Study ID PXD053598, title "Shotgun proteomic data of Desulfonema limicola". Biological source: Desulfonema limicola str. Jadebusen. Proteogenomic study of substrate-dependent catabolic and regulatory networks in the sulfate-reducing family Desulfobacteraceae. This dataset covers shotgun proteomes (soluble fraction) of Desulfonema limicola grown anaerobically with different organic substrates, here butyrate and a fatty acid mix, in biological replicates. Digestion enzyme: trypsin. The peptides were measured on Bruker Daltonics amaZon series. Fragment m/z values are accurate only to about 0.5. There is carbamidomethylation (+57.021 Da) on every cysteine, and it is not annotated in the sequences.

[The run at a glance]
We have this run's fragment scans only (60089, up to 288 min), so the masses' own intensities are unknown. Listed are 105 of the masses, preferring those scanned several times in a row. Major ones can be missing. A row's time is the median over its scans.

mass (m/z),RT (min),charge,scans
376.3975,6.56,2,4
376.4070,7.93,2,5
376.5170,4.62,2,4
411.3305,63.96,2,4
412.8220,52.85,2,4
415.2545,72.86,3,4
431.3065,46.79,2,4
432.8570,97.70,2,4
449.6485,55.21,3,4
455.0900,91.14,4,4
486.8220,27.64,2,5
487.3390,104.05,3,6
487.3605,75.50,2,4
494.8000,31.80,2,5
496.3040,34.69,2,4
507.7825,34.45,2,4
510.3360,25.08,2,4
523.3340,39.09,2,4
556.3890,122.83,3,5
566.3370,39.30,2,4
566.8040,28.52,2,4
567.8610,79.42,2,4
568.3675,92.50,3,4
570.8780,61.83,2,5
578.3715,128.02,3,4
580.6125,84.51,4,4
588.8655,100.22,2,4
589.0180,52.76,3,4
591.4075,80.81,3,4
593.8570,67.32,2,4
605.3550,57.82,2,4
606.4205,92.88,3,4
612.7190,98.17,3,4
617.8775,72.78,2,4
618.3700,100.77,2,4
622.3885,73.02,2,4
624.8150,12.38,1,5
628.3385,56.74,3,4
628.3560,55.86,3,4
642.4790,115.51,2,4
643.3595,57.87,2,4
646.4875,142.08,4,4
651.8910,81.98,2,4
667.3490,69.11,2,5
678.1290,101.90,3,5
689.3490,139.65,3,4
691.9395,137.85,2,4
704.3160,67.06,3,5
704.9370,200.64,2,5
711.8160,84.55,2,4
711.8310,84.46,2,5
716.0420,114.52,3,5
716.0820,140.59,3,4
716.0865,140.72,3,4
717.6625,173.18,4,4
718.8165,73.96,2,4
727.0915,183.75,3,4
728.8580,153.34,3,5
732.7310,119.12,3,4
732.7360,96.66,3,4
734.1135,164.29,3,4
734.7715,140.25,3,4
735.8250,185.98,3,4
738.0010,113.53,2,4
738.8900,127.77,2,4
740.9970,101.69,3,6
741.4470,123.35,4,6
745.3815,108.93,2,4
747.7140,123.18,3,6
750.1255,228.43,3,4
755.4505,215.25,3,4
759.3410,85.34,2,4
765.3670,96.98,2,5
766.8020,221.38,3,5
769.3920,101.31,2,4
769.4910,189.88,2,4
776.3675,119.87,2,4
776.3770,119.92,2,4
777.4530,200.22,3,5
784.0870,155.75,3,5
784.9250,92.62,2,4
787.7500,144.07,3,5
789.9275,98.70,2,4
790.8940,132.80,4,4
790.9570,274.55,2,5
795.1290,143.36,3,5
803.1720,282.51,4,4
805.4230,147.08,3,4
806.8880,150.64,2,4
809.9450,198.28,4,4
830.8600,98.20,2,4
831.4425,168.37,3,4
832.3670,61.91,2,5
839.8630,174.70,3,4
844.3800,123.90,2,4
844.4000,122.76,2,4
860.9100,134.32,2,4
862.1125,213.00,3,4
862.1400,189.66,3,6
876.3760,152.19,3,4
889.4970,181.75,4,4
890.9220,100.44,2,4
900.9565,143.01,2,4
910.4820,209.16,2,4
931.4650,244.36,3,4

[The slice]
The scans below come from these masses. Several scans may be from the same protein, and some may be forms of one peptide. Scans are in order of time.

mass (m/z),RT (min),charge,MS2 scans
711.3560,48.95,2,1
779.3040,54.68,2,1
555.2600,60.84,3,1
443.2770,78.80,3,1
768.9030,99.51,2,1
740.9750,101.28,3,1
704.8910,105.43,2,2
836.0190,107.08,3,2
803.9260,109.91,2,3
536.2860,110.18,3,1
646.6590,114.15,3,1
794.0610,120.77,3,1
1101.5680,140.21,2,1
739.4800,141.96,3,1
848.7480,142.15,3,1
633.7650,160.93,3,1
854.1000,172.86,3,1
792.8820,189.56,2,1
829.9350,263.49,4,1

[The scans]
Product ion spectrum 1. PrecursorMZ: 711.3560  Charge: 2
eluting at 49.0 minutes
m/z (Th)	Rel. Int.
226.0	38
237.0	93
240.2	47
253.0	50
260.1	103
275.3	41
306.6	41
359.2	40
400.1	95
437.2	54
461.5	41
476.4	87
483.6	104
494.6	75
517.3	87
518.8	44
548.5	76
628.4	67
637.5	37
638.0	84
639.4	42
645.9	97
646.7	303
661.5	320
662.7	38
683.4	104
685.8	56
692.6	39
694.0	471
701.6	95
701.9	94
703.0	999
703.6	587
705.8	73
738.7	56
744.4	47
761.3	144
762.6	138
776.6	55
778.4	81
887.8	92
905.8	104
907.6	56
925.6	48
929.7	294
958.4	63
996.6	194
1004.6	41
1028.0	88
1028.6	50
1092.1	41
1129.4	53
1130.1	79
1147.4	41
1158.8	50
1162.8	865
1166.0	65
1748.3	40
Likeliest peptide: MQASVEDISSVKK, 99%
Protein: Trigger factor (tig, A0A975BEP6)
Marked peaks:
| m/z | ion |
|---|---|
| 260.1 | b2 |
| 275.3 | y2 |
| 400.1 | b4-H2O |
| 461.5 | y4 |
| 517.3 | b5 |
| 548.5 | y5 |
| 628.4 | b6-H2O |
| 645.9 | y12^2 |
| 661.5 | y6 |
| 744.4 | b7-NH3 |
| 761.3 | b7 |
| 776.6 | y7 |
| 905.8 | y8 |
| 1004.6 | y9 |
| 1129.4 | b11-H2O |
| 1147.4 | b11 |
| 1162.8 | y11 |

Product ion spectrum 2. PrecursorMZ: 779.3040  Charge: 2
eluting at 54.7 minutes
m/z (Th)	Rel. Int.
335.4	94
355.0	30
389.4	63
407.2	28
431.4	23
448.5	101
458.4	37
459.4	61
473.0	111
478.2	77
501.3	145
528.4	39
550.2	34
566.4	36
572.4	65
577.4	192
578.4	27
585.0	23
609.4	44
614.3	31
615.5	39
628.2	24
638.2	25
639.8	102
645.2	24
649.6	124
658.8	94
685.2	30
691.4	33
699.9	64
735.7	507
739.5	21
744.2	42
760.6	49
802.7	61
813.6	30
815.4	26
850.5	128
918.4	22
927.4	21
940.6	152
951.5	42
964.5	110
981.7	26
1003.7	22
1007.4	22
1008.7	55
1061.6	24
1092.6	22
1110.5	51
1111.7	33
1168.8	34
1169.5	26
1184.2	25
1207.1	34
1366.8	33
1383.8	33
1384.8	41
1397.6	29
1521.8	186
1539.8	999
Likeliest peptide: CTQCGTCIELCR, 98%
Protein: CobQ/CobB/MinD/ParA nucleotide binding domain-containing protein (dnl_53020, A0A975GIX3)
Marked peaks:
| m/z | ion |
|---|---|
| 335.4 | y2 |
| 431.4 | y3-NH3 |
| 448.5 | y3 |
| 550.2 | b4 |
| 577.4 | y4 |
| 578.4 | y4 iso1 |
| 585.0 | y9^2 |
| 639.8 | y10-H2O^2 |
| 691.4 | b6-NH3 |
| 850.5 | y6 |
| 951.5 | y7 |
| 964.5 | b8-NH3 |
| 981.7 | b8 |
| 1008.7 | y8 |
| 1092.6 | b9-H2O |
| 1110.5 | b9 |
| 1168.8 | y9 |
| 1383.8 | b11 |
| 1397.6 | y11 |

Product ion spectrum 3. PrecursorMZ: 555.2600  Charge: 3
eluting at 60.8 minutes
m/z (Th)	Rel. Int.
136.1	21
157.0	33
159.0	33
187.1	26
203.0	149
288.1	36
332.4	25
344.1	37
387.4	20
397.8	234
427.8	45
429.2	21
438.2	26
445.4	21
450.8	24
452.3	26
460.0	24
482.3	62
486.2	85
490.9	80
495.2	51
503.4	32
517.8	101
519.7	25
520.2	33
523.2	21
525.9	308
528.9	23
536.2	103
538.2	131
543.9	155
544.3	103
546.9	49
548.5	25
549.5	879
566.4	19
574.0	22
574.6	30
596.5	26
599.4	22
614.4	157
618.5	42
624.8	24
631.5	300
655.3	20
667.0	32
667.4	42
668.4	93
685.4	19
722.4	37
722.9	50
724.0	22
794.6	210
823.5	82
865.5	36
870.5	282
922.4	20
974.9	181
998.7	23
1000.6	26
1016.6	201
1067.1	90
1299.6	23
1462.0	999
Likeliest peptide: TTPEGQANAYADLQGK, 99%
Protein: Adenylylsulfate reductase, subunit beta (aprB, A0A975GFL4)
Marked peaks:
| m/z | ion |
|---|---|
| 332.4 | y3 |
| 397.8 | y7^2 |
| 429.2 | b4 |
| 445.4 | y4 |
| 486.2 | b5 |
| 525.9 | y10^2 |
| 543.9 | b11-H2O^2 |
| 549.5 | precursor-H2O^3 |
| 596.5 | b6-H2O |
| 614.4 | b6 |
| 618.5 | y12^2 |
| 631.5 | y6 |
| 667.0 | b13^2 |
| 668.4 | b7-NH3 |
| 685.4 | b7 |
| 794.6 | y7 |
| 865.5 | y8 |
| 870.5 | b9 |
| 1016.6 | b10-NH3 |
| 1462.0 | y14 |

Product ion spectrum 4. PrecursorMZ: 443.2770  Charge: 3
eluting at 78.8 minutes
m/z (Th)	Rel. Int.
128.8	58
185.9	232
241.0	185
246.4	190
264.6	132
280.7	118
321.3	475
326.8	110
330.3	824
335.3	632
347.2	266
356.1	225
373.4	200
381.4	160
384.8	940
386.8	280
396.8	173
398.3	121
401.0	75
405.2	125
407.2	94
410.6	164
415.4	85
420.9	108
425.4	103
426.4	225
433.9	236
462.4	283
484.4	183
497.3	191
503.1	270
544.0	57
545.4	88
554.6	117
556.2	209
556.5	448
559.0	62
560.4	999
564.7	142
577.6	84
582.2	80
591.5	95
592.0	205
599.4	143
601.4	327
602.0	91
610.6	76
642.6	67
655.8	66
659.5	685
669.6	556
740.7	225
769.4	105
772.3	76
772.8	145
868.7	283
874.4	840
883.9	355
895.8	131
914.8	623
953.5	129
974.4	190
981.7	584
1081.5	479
Likeliest peptide: GKLDAAIVNVTVK, 99%
Protein: Carbohydrate-binding domain-containing protein (dnl_07810, A0A975B4B1)
Marked peaks:
| m/z | ion |
|---|---|
| 246.4 | y2 |
| 280.7 | y5^2 |
| 330.3 | y6^2 |
| 335.3 | b7^2 |
| 347.2 | y3 |
| 384.8 | b8^2 |
| 386.8 | y7^2 |
| 556.5 | b6 |
| 560.4 | y5 |
| 591.5 | b12^2 |
| 642.6 | y6-NH3 |
| 659.5 | y6 |
| 669.6 | b7 |
| 914.8 | y9 |
| 981.7 | b10 |

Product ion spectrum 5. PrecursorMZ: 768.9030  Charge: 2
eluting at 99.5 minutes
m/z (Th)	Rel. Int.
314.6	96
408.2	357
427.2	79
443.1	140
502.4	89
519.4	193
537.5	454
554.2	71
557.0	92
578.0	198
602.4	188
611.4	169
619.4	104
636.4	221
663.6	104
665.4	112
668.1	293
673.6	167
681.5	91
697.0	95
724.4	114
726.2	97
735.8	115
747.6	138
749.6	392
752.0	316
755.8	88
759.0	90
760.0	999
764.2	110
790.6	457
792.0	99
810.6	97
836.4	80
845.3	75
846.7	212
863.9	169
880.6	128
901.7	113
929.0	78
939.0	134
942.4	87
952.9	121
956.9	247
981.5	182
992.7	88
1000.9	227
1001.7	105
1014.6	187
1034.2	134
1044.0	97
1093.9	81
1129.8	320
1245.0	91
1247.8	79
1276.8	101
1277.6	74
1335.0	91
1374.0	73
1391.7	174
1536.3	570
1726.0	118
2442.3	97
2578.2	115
Likeliest peptide: AMIQTENIVEFNK, 99%
Protein: CobQ/CobB/MinD/ParA nucleotide binding domain-containing protein (dnl_53020, A0A975GIX3)
Marked peaks:
| m/z | ion |
|---|---|
| 408.2 | y3 |
| 427.2 | b4-NH3 |
| 519.4 | y4-H2O |
| 537.5 | y4 |
| 611.4 | y10^2 |
| 619.4 | y5-NH3 |
| 636.4 | y5 |
| 668.1 | y11^2 |
| 749.6 | y6 |
| 760.0 | precursor-H2O^2 |
| 846.7 | y7-NH3 |
| 863.9 | y7 |
| 901.7 | b8 |
| 992.7 | y8 |
| 1000.9 | b9 |
| 1001.7 | b9 iso1 |
| 1093.9 | y9 |
| 1129.8 | b10 |
| 1276.8 | b11 |
| 1335.0 | y11 |
| 1374.0 | b12-NH3 |

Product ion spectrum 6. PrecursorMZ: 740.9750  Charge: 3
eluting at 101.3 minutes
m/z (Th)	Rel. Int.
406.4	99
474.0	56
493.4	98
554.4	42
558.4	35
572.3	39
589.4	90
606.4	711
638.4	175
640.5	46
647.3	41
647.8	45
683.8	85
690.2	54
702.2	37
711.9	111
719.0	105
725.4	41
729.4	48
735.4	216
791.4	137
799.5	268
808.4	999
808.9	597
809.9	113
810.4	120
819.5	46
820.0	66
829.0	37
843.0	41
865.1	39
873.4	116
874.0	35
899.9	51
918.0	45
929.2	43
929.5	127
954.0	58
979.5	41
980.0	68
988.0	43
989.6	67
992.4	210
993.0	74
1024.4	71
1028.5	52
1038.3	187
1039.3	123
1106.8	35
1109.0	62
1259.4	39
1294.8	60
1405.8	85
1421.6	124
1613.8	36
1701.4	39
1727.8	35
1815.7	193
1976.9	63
Likeliest peptide: AYNQEPDQCWECFSCVK, 99%
Protein: Adenylylsulfate reductase, subunit beta (aprB, A0A975GFL4)
Marked peaks:
| m/z | ion |
|---|---|
| 406.4 | y3 |
| 474.0 | b8^2 |
| 493.4 | y4 |
| 558.4 | y8^2 |
| 589.4 | b5-NH3 |
| 606.4 | b5 |
| 638.4 | y9^2 |
| 640.5 | y5 |
| 735.4 | precursor-H2O^3 |
| 791.4 | b12^2 |
| 799.5 | y12-H2O^2 |
| 808.4 | y12^2 |
| 865.1 | b13^2 |
| 929.5 | y7 |
| 979.5 | b15-H2O^2 |
| 1038.3 | b16^2 |
| 1421.6 | b11 |
| 1727.8 | y13-NH3 |
| 1815.7 | b14 |

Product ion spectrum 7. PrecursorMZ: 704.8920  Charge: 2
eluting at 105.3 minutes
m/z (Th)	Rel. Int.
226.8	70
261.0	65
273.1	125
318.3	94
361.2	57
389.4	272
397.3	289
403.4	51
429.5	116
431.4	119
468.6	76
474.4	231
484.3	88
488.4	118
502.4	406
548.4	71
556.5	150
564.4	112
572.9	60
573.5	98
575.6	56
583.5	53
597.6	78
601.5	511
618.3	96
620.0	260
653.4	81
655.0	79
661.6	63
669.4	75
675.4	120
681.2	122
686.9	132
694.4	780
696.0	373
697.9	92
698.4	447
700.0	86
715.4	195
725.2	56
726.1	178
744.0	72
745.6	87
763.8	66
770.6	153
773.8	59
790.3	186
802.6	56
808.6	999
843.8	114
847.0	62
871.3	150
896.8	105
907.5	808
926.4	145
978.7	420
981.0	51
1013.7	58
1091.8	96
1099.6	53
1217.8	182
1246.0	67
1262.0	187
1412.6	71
Likeliest peptide: LGFIAVNPEASYK, 99%
Protein: Aminotransferase (aspC1, A0A975GEC6)
Marked peaks:
| m/z | ion |
|---|---|
| 318.3 | b3 |
| 397.3 | y3 |
| 403.4 | a4 |
| 431.4 | b4 |
| 474.4 | a5 |
| 484.3 | b5-H2O |
| 502.4 | b5 |
| 573.5 | a6 |
| 583.5 | b6-H2O |
| 597.6 | y5 |
| 601.5 | b6 |
| 620.0 | y11^2 |
| 694.4 | y6 |
| 696.0 | precursor-H2O^2 |
| 698.4 | b7-NH3 |
| 715.4 | b7 |
| 808.6 | y7 |
| 907.5 | y8 |
| 978.7 | y9 |
| 1091.8 | y10 |
| 1099.6 | b11 |

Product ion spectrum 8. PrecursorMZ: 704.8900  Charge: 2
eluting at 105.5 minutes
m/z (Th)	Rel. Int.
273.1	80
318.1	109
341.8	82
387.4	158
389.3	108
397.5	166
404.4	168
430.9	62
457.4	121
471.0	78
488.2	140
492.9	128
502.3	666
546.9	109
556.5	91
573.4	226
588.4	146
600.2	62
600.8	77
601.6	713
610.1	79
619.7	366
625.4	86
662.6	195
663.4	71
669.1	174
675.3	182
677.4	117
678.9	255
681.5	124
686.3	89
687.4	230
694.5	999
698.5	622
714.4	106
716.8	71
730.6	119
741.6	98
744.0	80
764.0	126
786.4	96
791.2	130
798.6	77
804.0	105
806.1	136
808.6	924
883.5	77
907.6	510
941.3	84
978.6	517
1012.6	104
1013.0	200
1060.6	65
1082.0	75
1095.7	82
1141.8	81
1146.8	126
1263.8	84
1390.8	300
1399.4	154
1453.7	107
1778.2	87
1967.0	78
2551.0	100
The same precursor as scan 7 and at about the same time. Recurring here: that scan's b5, b6, y3, y6, y7, y8, y9 and y11^2.
Likeliest peptide: LGFIAVNPEASYK, 99%
Protein: Aminotransferase (aspC1, A0A975GEC6)
Marked peaks:
| m/z | ion |
|---|---|
| 397.5 | y3 |
| 502.3 | b5 |
| 601.6 | b6 |
| 619.7 | y11^2 |
| 677.4 | y6-NH3 |
| 694.5 | y6 |
| 698.5 | b7-NH3 |
| 808.6 | y7 |
| 907.6 | y8 |
| 978.6 | y9 |
| 1012.6 | b10 |

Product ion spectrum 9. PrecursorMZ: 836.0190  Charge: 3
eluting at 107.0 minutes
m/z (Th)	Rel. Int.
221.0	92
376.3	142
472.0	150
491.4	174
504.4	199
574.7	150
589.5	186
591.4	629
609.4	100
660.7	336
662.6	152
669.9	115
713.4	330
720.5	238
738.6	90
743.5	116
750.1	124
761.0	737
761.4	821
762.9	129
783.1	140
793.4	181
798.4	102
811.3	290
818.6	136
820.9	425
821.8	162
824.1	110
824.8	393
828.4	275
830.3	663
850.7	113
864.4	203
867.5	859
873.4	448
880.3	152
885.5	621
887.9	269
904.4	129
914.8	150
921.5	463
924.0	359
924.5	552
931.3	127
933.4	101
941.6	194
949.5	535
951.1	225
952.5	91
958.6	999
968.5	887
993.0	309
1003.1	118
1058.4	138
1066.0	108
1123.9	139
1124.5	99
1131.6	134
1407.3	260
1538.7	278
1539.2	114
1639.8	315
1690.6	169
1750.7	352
Likeliest peptide: VQFDVATCSDSQSITFESQNDK, 99%
Protein: Immunoglobulin-like fold-containing and DUF5011 (dnl_07800, A0A975B4D6)
Marked peaks:
| m/z | ion |
|---|---|
| 376.3 | y3 |
| 504.4 | y4 |
| 589.5 | b5 |
| 591.4 | y5 |
| 669.9 | b12^2 |
| 713.4 | b13^2 |
| 720.5 | y6 |
| 743.5 | b7-H2O |
| 750.1 | y13^2 |
| 761.0 | b14-H2O^2 |
| 761.4 | b7 |
| 793.4 | y14^2 |
| 830.3 | precursor-H2O^3 |
| 867.5 | y7 |
| 873.4 | y15^2 |
| 904.4 | b8-NH3 |
| 921.5 | b8 |
| 924.0 | y16^2 |
| 949.5 | b17-H2O^2 |
| 958.6 | b17^2 |
| 968.5 | y8 |
| 993.0 | b18-H2O^2 |
| 1066.0 | b19^2 |
| 1538.7 | b14 |
| 1639.8 | b15 |

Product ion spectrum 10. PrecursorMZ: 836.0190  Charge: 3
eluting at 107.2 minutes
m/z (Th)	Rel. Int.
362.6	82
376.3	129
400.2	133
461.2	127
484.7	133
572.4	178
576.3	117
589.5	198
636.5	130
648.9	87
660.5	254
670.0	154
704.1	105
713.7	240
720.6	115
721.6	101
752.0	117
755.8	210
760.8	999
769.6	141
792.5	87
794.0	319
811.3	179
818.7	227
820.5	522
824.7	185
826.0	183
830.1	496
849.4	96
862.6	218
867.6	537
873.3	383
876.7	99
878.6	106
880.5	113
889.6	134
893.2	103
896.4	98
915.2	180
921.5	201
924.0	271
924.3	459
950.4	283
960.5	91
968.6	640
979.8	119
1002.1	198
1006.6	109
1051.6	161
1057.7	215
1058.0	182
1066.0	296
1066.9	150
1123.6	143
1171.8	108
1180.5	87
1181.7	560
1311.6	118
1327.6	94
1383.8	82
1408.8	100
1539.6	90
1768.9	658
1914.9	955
Same precursor as scan 9 and at about the same time. Recurring here: that scan's b12^2, b13^2, b19^2, y3, y7, y8, y15^2 and y16^2.
Likeliest peptide: VQFDVATCSDSQSITFESQNDK, 99%
Protein: Immunoglobulin-like fold-containing and DUF5011 (dnl_07800, A0A975B4D6)
Marked peaks:
| m/z | ion |
|---|---|
| 376.3 | y3 |
| 572.4 | b5-NH3 |
| 589.5 | b5 |
| 648.9 | y11^2 |
| 660.5 | b6 |
| 670.0 | b12^2 |
| 713.7 | b13^2 |
| 820.5 | b15^2 |
| 830.1 | precursor-H2O^3 |
| 867.6 | y7 |
| 873.3 | y15^2 |
| 915.2 | y16-H2O^2 |
| 921.5 | b8 |
| 924.3 | y16^2 |
| 968.6 | y8 |
| 1002.1 | b18^2 |
| 1066.0 | b19^2 |
| 1123.6 | b10 |
| 1171.8 | b21-H2O^2 |
| 1383.8 | y12 |
| 1768.9 | b16-H2O |

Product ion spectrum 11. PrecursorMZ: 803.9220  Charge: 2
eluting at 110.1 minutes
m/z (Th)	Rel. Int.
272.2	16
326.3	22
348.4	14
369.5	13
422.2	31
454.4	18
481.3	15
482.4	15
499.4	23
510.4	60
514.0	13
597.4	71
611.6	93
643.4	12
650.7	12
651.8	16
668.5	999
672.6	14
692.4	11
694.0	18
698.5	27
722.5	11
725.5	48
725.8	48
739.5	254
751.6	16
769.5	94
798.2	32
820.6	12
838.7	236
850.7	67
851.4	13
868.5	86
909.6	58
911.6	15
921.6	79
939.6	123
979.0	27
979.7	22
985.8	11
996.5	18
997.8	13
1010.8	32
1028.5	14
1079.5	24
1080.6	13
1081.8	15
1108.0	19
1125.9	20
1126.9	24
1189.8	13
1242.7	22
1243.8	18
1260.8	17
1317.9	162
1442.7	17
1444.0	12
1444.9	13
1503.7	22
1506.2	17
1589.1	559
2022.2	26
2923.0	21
Likeliest peptide: TGLPIDTAVAGTYTVK, 99%
Protein: Immunoglobulin-like fold-containing and DUF5011 (dnl_07800, A0A975B4D6)
Marked peaks:
| m/z | ion |
|---|---|
| 482.4 | b5 |
| 510.4 | y4 |
| 597.4 | b6 |
| 611.6 | y5 |
| 668.5 | y6 |
| 698.5 | b7 |
| 722.5 | y7-NH3 |
| 739.5 | y7 |
| 769.5 | b8 |
| 820.6 | y8-H2O |
| 838.7 | y8 |
| 850.7 | b9-H2O |
| 868.5 | b9 |
| 909.6 | y9 |
| 921.6 | b10-H2O |
| 939.6 | b10 |
| 979.7 | b11-NH3 |
| 1010.8 | y10 |
| 1242.7 | b13-H2O |
| 1243.8 | b13-H2O iso1 |
| 1260.8 | b13 |
| 1317.9 | y13-H2O |

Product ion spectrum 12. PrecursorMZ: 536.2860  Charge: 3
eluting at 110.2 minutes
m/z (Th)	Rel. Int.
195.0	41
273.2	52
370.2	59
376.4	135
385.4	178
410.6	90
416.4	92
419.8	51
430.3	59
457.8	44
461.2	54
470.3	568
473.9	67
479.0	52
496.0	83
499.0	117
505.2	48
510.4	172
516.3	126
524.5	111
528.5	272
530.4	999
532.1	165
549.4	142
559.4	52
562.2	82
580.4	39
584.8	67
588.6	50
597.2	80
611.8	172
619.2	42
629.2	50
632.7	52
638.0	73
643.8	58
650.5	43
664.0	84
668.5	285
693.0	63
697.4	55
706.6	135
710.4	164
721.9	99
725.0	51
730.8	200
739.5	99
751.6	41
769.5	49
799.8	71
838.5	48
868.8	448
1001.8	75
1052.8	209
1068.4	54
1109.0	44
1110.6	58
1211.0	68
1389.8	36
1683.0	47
Same neutral mass as scan 11, at another charge and at about the same time. Shared peaks include scan 11's b8, b9, y4, y6, y7 and y8.
Likeliest peptide: TGLPIDTAVAGTYTVK, 90%
Protein: Immunoglobulin-like fold-containing and DUF5011 (dnl_07800, A0A975B4D6)
Marked peaks:
| m/z | ion |
|---|---|
| 376.4 | b8-H2O^2 |
| 385.4 | b8^2 |
| 419.8 | y8^2 |
| 470.3 | b10^2 |
| 499.0 | b11^2 |
| 510.4 | y4 |
| 530.4 | precursor-H2O^3 |
| 549.4 | b12^2 |
| 650.5 | y6-H2O |
| 668.5 | y6 |
| 721.9 | b15-H2O^2 |
| 725.0 | y14^2 |
| 730.8 | b15^2 |
| 739.5 | y7 |
| 751.6 | b8-H2O |
| 769.5 | b8 |
| 838.5 | y8 |
| 868.8 | b9 |

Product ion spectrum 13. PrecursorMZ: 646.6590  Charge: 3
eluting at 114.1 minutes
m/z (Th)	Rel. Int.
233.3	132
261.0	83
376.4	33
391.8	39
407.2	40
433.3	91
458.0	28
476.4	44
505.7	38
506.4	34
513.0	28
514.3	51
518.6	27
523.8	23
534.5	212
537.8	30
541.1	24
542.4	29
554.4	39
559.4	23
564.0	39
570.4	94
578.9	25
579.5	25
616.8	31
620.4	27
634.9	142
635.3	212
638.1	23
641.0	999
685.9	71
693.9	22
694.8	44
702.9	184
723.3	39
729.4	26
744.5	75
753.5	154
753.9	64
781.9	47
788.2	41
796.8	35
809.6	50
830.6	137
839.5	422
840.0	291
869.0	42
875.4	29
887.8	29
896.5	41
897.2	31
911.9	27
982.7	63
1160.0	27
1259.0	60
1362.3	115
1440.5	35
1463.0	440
Likeliest peptide: FLSQPFHVAETFTGTAGK, 98%
Protein: ATP synthase subunit beta (atpD, A0A975B4D3)
Marked peaks:
| m/z | ion |
|---|---|
| 233.3 | a2 |
| 261.0 | b2 |
| 376.4 | y4 |
| 391.8 | y8^2 |
| 433.3 | y5 |
| 476.4 | b4 |
| 534.5 | y6 |
| 578.9 | b10^2 |
| 641.0 | precursor-H2O^3 |
| 702.9 | b12^2 |
| 753.5 | b13^2 |
| 781.9 | b14^2 |
| 830.6 | y16-H2O^2 |
| 839.5 | y16^2 |
| 982.7 | y10 |
| 1463.0 | y14 |

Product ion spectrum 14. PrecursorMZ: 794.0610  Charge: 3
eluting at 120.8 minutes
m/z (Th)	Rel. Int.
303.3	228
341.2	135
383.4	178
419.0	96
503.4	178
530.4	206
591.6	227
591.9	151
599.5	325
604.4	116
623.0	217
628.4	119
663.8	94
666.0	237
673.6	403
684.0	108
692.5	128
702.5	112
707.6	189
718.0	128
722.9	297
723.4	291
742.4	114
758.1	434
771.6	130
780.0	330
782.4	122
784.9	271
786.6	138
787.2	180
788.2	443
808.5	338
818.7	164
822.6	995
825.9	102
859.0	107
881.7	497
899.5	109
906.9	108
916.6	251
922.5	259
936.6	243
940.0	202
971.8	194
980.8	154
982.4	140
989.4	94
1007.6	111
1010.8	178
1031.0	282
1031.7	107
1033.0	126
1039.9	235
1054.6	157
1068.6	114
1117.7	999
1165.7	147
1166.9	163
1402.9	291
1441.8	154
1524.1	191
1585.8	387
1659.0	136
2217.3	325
Likeliest peptide: NINNDKEAGEIFVNGFDVTGVK, 99%
Protein: Carbohydrate-binding domain-containing protein (dnl_07810, A0A975B4B1)
Marked peaks:
| m/z | ion |
|---|---|
| 303.3 | y3 |
| 383.4 | y7^2 |
| 503.4 | y5 |
| 591.9 | y11^2 |
| 599.5 | b11^2 |
| 604.4 | y17^3 |
| 673.6 | b12^2 |
| 722.9 | b13^2 |
| 780.0 | b14^2 |
| 788.2 | precursor-H2O^3 |
| 808.5 | b15^2 |
| 822.6 | y8 |
| 881.7 | b16^2 or b8-H2O |
| 899.5 | b8 |
| 936.6 | y9 |
| 989.4 | b18^2 |
| 1039.9 | b19^2 |
| 1117.7 | b21^2 |
| 1165.7 | y11-NH3 |

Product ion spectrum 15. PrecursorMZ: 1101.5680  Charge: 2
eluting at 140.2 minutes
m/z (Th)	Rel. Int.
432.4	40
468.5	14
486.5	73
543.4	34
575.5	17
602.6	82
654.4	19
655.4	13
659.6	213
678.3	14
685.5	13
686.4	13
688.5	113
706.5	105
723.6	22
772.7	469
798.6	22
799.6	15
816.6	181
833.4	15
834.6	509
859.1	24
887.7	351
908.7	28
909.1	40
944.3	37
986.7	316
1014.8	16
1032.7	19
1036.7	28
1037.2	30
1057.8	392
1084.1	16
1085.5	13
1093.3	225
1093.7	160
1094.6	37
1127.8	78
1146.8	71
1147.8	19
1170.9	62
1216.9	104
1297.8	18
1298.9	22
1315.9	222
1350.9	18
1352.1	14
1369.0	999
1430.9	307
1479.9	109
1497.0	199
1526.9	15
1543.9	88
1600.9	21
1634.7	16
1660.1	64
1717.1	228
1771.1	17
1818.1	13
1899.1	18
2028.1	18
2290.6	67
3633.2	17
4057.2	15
Likeliest peptide: MPSAVGYQPTLAVDLGGLQER, 99%
Protein: ATP synthase subunit beta (atpD, A0A975B4D3)
Marked peaks:
| m/z | ion |
|---|---|
| 432.4 | y3 |
| 468.5 | b5-H2O |
| 486.5 | b5 |
| 543.4 | b6 |
| 602.6 | y5 |
| 659.6 | y6 |
| 688.5 | b7-H2O |
| 706.5 | b7 |
| 772.7 | y7 |
| 816.6 | b8-H2O |
| 834.6 | b8 |
| 859.1 | y16^2 |
| 887.7 | y8 |
| 908.7 | y17^2 |
| 944.3 | y18^2 |
| 986.7 | y9 |
| 1014.8 | b10-H2O |
| 1032.7 | b10 |
| 1057.8 | y10 |
| 1127.8 | b11-H2O |
| 1170.9 | y11 |
| 1216.9 | b12 |
| 1298.9 | b13-NH3 |
| 1315.9 | b13 |
| 1350.9 | y13-H2O |
| 1369.0 | y13 |
| 1430.9 | b14 |
| 1479.9 | y14-NH3 |
| 1497.0 | y14 |
| 1526.9 | b15-NH3 |
| 1543.9 | b15 |
| 1600.9 | b16 |
| 1660.1 | y15 |
| 1717.1 | y16 |
| 1771.1 | b18 |
| 1899.1 | b19 |
| 2028.1 | b20 |

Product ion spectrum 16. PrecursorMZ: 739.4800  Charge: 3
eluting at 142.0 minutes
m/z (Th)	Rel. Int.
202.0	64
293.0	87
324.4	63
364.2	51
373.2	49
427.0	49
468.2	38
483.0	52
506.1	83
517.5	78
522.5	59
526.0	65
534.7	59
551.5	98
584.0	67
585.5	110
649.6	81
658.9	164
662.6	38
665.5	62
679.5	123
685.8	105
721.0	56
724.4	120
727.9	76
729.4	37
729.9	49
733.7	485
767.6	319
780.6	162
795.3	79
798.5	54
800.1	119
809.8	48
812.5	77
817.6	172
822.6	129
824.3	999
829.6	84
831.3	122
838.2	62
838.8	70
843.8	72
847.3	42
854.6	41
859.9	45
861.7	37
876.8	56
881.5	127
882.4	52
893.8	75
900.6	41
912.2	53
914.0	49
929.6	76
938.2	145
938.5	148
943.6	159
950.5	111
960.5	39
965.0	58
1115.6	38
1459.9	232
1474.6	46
Likeliest peptide: no confident match

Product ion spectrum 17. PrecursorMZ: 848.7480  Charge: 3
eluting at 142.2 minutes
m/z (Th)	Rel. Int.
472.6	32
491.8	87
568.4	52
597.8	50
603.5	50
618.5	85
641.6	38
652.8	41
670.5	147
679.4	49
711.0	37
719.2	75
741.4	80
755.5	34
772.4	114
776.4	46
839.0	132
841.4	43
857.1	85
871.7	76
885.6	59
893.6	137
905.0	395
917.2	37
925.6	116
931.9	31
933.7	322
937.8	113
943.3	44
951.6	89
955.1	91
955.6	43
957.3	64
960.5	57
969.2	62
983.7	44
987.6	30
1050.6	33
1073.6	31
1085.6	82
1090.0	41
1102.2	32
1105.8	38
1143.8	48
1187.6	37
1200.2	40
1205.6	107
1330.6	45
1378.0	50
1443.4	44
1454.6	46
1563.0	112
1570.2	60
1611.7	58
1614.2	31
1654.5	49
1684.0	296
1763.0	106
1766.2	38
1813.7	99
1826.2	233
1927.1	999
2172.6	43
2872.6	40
Likeliest peptide: TVVVEACEDTTPPVITLTGDAEVK, 90%
Protein: Immunoglobulin-like fold-containing and DUF5011 (dnl_07800, A0A975B4D6)
Marked peaks:
| m/z | ion |
|---|---|
| 603.5 | b11^2 |
| 618.5 | y6 |
| 670.5 | y13^2 |
| 857.1 | b16^2 |
| 893.6 | y17^2 |
| 933.7 | y9 |
| 955.1 | b18-H2O^2 |
| 983.7 | b19-H2O^2 |
| 1073.6 | y20^2 |
| 1085.6 | b21^2 |
| 1187.6 | b11-H2O |
| 1205.6 | b11 |
| 1826.2 | b17 |
| 1927.1 | b18 |

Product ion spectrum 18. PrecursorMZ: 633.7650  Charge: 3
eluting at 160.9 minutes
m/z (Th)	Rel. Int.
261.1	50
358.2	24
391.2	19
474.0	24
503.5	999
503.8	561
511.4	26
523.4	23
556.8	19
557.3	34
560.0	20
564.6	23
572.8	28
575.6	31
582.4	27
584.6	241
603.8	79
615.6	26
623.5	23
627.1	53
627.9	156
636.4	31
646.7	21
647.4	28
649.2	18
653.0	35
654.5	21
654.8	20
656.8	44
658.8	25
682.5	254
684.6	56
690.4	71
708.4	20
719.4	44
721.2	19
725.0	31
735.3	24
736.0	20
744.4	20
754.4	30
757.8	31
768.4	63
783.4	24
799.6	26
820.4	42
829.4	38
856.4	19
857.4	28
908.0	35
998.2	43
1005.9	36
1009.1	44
Likeliest peptide: unknown

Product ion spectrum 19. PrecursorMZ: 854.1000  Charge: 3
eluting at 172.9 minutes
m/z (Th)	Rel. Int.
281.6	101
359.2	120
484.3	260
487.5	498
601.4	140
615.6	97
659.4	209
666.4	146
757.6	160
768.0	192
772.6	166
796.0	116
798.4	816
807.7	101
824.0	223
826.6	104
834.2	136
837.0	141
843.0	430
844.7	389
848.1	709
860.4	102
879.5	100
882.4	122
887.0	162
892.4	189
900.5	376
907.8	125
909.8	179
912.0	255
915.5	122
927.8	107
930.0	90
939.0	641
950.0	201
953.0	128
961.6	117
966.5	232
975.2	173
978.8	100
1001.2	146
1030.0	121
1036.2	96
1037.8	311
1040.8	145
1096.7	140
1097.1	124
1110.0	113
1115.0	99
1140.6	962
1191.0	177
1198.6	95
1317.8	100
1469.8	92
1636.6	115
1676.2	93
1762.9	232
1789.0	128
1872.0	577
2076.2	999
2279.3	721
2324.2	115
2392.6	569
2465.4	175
Likeliest peptide: PAISDEADNLVVEVAQHLGDNVVR, 98%
Protein: ATP synthase subunit beta (atpD, A0A975B4D3)
Marked peaks:
| m/z | ion |
|---|---|
| 484.3 | b5 |
| 487.5 | y4 |
| 659.4 | y6 |
| 666.4 | b7-H2O |
| 768.0 | y14^2 |
| 772.6 | y7 |
| 798.4 | y22^3 |
| 826.6 | b16^2 |
| 848.1 | precursor-H2O^3 |
| 909.8 | y8 |
| 939.0 | y17^2 |
| 1037.8 | y9 or b20^2 |
| 1096.7 | y20^2 |
| 1789.0 | b17 |
| 2279.3 | y21 |
| 2392.6 | y22 |

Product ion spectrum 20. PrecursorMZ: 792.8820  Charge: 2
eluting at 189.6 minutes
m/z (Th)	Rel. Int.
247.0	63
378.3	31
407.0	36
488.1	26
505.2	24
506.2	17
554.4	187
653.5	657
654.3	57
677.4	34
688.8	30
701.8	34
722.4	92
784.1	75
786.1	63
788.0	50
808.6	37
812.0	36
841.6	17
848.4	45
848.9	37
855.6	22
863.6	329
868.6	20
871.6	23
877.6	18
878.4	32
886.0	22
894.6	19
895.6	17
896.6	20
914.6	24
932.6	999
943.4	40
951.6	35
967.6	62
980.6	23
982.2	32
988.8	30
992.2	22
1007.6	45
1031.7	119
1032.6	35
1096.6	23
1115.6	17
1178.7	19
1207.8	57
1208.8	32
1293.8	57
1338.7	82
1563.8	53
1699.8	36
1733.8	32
Likeliest peptide: GYADFVPLGSSIMPM, 99%
Protein: Adenylylsulfate reductase, subunit beta (aprB, A0A975GFL4)
Marked peaks:
| m/z | ion |
|---|---|
| 378.3 | y3 |
| 554.4 | b5 |
| 653.5 | b6 |
| 654.3 | b6 iso1 |
| 722.4 | y7 |
| 784.1 | precursor-H2O^2 |
| 863.6 | b8 |
| 914.6 | y9-H2O |
| 932.6 | y9 |
| 1007.6 | b10 |
| 1031.7 | y10 |
| 1032.6 | y10 iso1 |
| 1207.8 | b12 |
| 1208.8 | b12 iso1 |
| 1293.8 | y12 |
| 1338.7 | b13 |

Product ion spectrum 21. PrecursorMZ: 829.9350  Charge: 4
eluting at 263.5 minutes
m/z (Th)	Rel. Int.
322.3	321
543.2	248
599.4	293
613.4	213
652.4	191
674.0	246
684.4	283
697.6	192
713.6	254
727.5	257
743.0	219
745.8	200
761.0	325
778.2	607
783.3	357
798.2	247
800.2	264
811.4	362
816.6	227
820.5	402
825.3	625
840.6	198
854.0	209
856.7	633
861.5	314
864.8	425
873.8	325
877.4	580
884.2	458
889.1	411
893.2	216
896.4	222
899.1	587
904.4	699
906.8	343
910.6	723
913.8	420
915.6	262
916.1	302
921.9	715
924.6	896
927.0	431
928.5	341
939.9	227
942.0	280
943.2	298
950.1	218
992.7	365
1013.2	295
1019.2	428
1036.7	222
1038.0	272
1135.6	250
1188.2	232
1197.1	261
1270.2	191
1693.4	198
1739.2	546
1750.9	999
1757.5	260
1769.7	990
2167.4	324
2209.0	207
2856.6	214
Likeliest peptide: VALSALTAAEYFRDEEGQDVLIFIDNIFR at M+1, 80%; VALSALTAAEYFRDEEGQ(deam)DVLIFIDNIFR, 5%
A deamidated peptide is hard to tell from a heavier isotope of the unmodified one.
Protein: ATP synthase subunit beta (atpD, A0A975B4D3)
Marked peaks (first sequence):
| m/z | ion |
|---|---|
| 322.3 | y2 |
| 697.6 | b13^2 |
| 727.5 | b8 |
| 743.0 | y18^3 |
| 745.8 | b14-H2O^2 |
| 825.3 | precursor-H2O^4 |
| 884.2 | b16^2 |
| 904.4 | y15^2 |
| 915.6 | y23-H2O^3 or y23-NH3^3 |
| 924.6 | y7 |
| 1270.2 | b23^2 |
| 2209.0 | y18-NH3 |

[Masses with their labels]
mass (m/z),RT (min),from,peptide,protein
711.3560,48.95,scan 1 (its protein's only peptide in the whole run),MQASVEDISSVKK,tig (rests on one peptide)
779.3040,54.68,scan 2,CTQCGTCIELCR,CobQ/CobB/MinD/ParA nucleotide binding domain-containing protein (A0A975GIX3)
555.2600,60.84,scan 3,TTPEGQANAYADLQGK,aprB
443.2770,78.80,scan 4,GKLDAAIVNVTVK,Carbohydrate-binding domain-containing protein (A0A975B4B1)
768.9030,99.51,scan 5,AMIQTENIVEFNK,CobQ/CobB/MinD/ParA nucleotide binding domain-containing protein (A0A975GIX3)
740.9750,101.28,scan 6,AYNQEPDQCWECFSCVK,aprB
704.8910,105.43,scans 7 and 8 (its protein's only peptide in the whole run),LGFIAVNPEASYK,aspC1 (rests on one peptide)
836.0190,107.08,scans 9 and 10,VQFDVATCSDSQSITFESQNDK,Immunoglobulin-like fold-containing and DUF5011 (A0A975B4D6)
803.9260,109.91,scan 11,TGLPIDTAVAGTYTVK,Immunoglobulin-like fold-containing and DUF5011 (A0A975B4D6)
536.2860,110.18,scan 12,TGLPIDTAVAGTYTVK,Immunoglobulin-like fold-containing and DUF5011 (A0A975B4D6)
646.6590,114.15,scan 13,FLSQPFHVAETFTGTAGK,atpD
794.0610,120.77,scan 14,NINNDKEAGEIFVNGFDVTGVK,Carbohydrate-binding domain-containing protein (A0A975B4B1)
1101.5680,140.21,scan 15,MPSAVGYQPTLAVDLGGLQER,atpD
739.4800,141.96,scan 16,unknown,-
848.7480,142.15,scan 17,TVVVEACEDTTPPVITLTGDAEVK,Immunoglobulin-like fold-containing and DUF5011 (A0A975B4D6)
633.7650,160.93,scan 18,unknown,-
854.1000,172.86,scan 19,PAISDEADNLVVEVAQHLGDNVVR,atpD
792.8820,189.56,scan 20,GYADFVPLGSSIMPM,aprB
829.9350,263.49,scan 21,VALSALTAAEYFRDEEGQDVLIFIDNIFR at M+1 (uncertain),atpD

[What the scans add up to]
- Scans 2 and 5: 2 peptides of CobQ/CobB/MinD/ParA nucleotide binding domain-containing protein (dnl_53020, A0A975GIX3). These scans cover residues 68-79 and 255-267 of its 290 residues.
- Scans 3, 6 and 20: 3 peptides of Adenylylsulfate reductase, subunit beta (aprB, A0A975GFL4). These scans cover residues 39-55, 66-80 and 106-121 of its 145 residues.
- Scans 4 and 14: 2 peptides of Carbohydrate-binding domain-containing protein (dnl_07810, A0A975B4B1). These scans cover residues 93-127 of its 163 residues.
- Scans 9, 10, 11, 12 and 17: 3 peptides of Immunoglobulin-like fold-containing and DUF5011 (dnl_07800, A0A975B4D6). These scans cover residues 126-147, 218-233 and 250-273 of its 582 residues.
- Scans 13, 15, 19 and 21: 4 peptides of ATP synthase subunit beta (atpD, A0A975B4D3). These scans cover residues 37-60, 227-255, 270-290 and 408-425 of its 472 residues.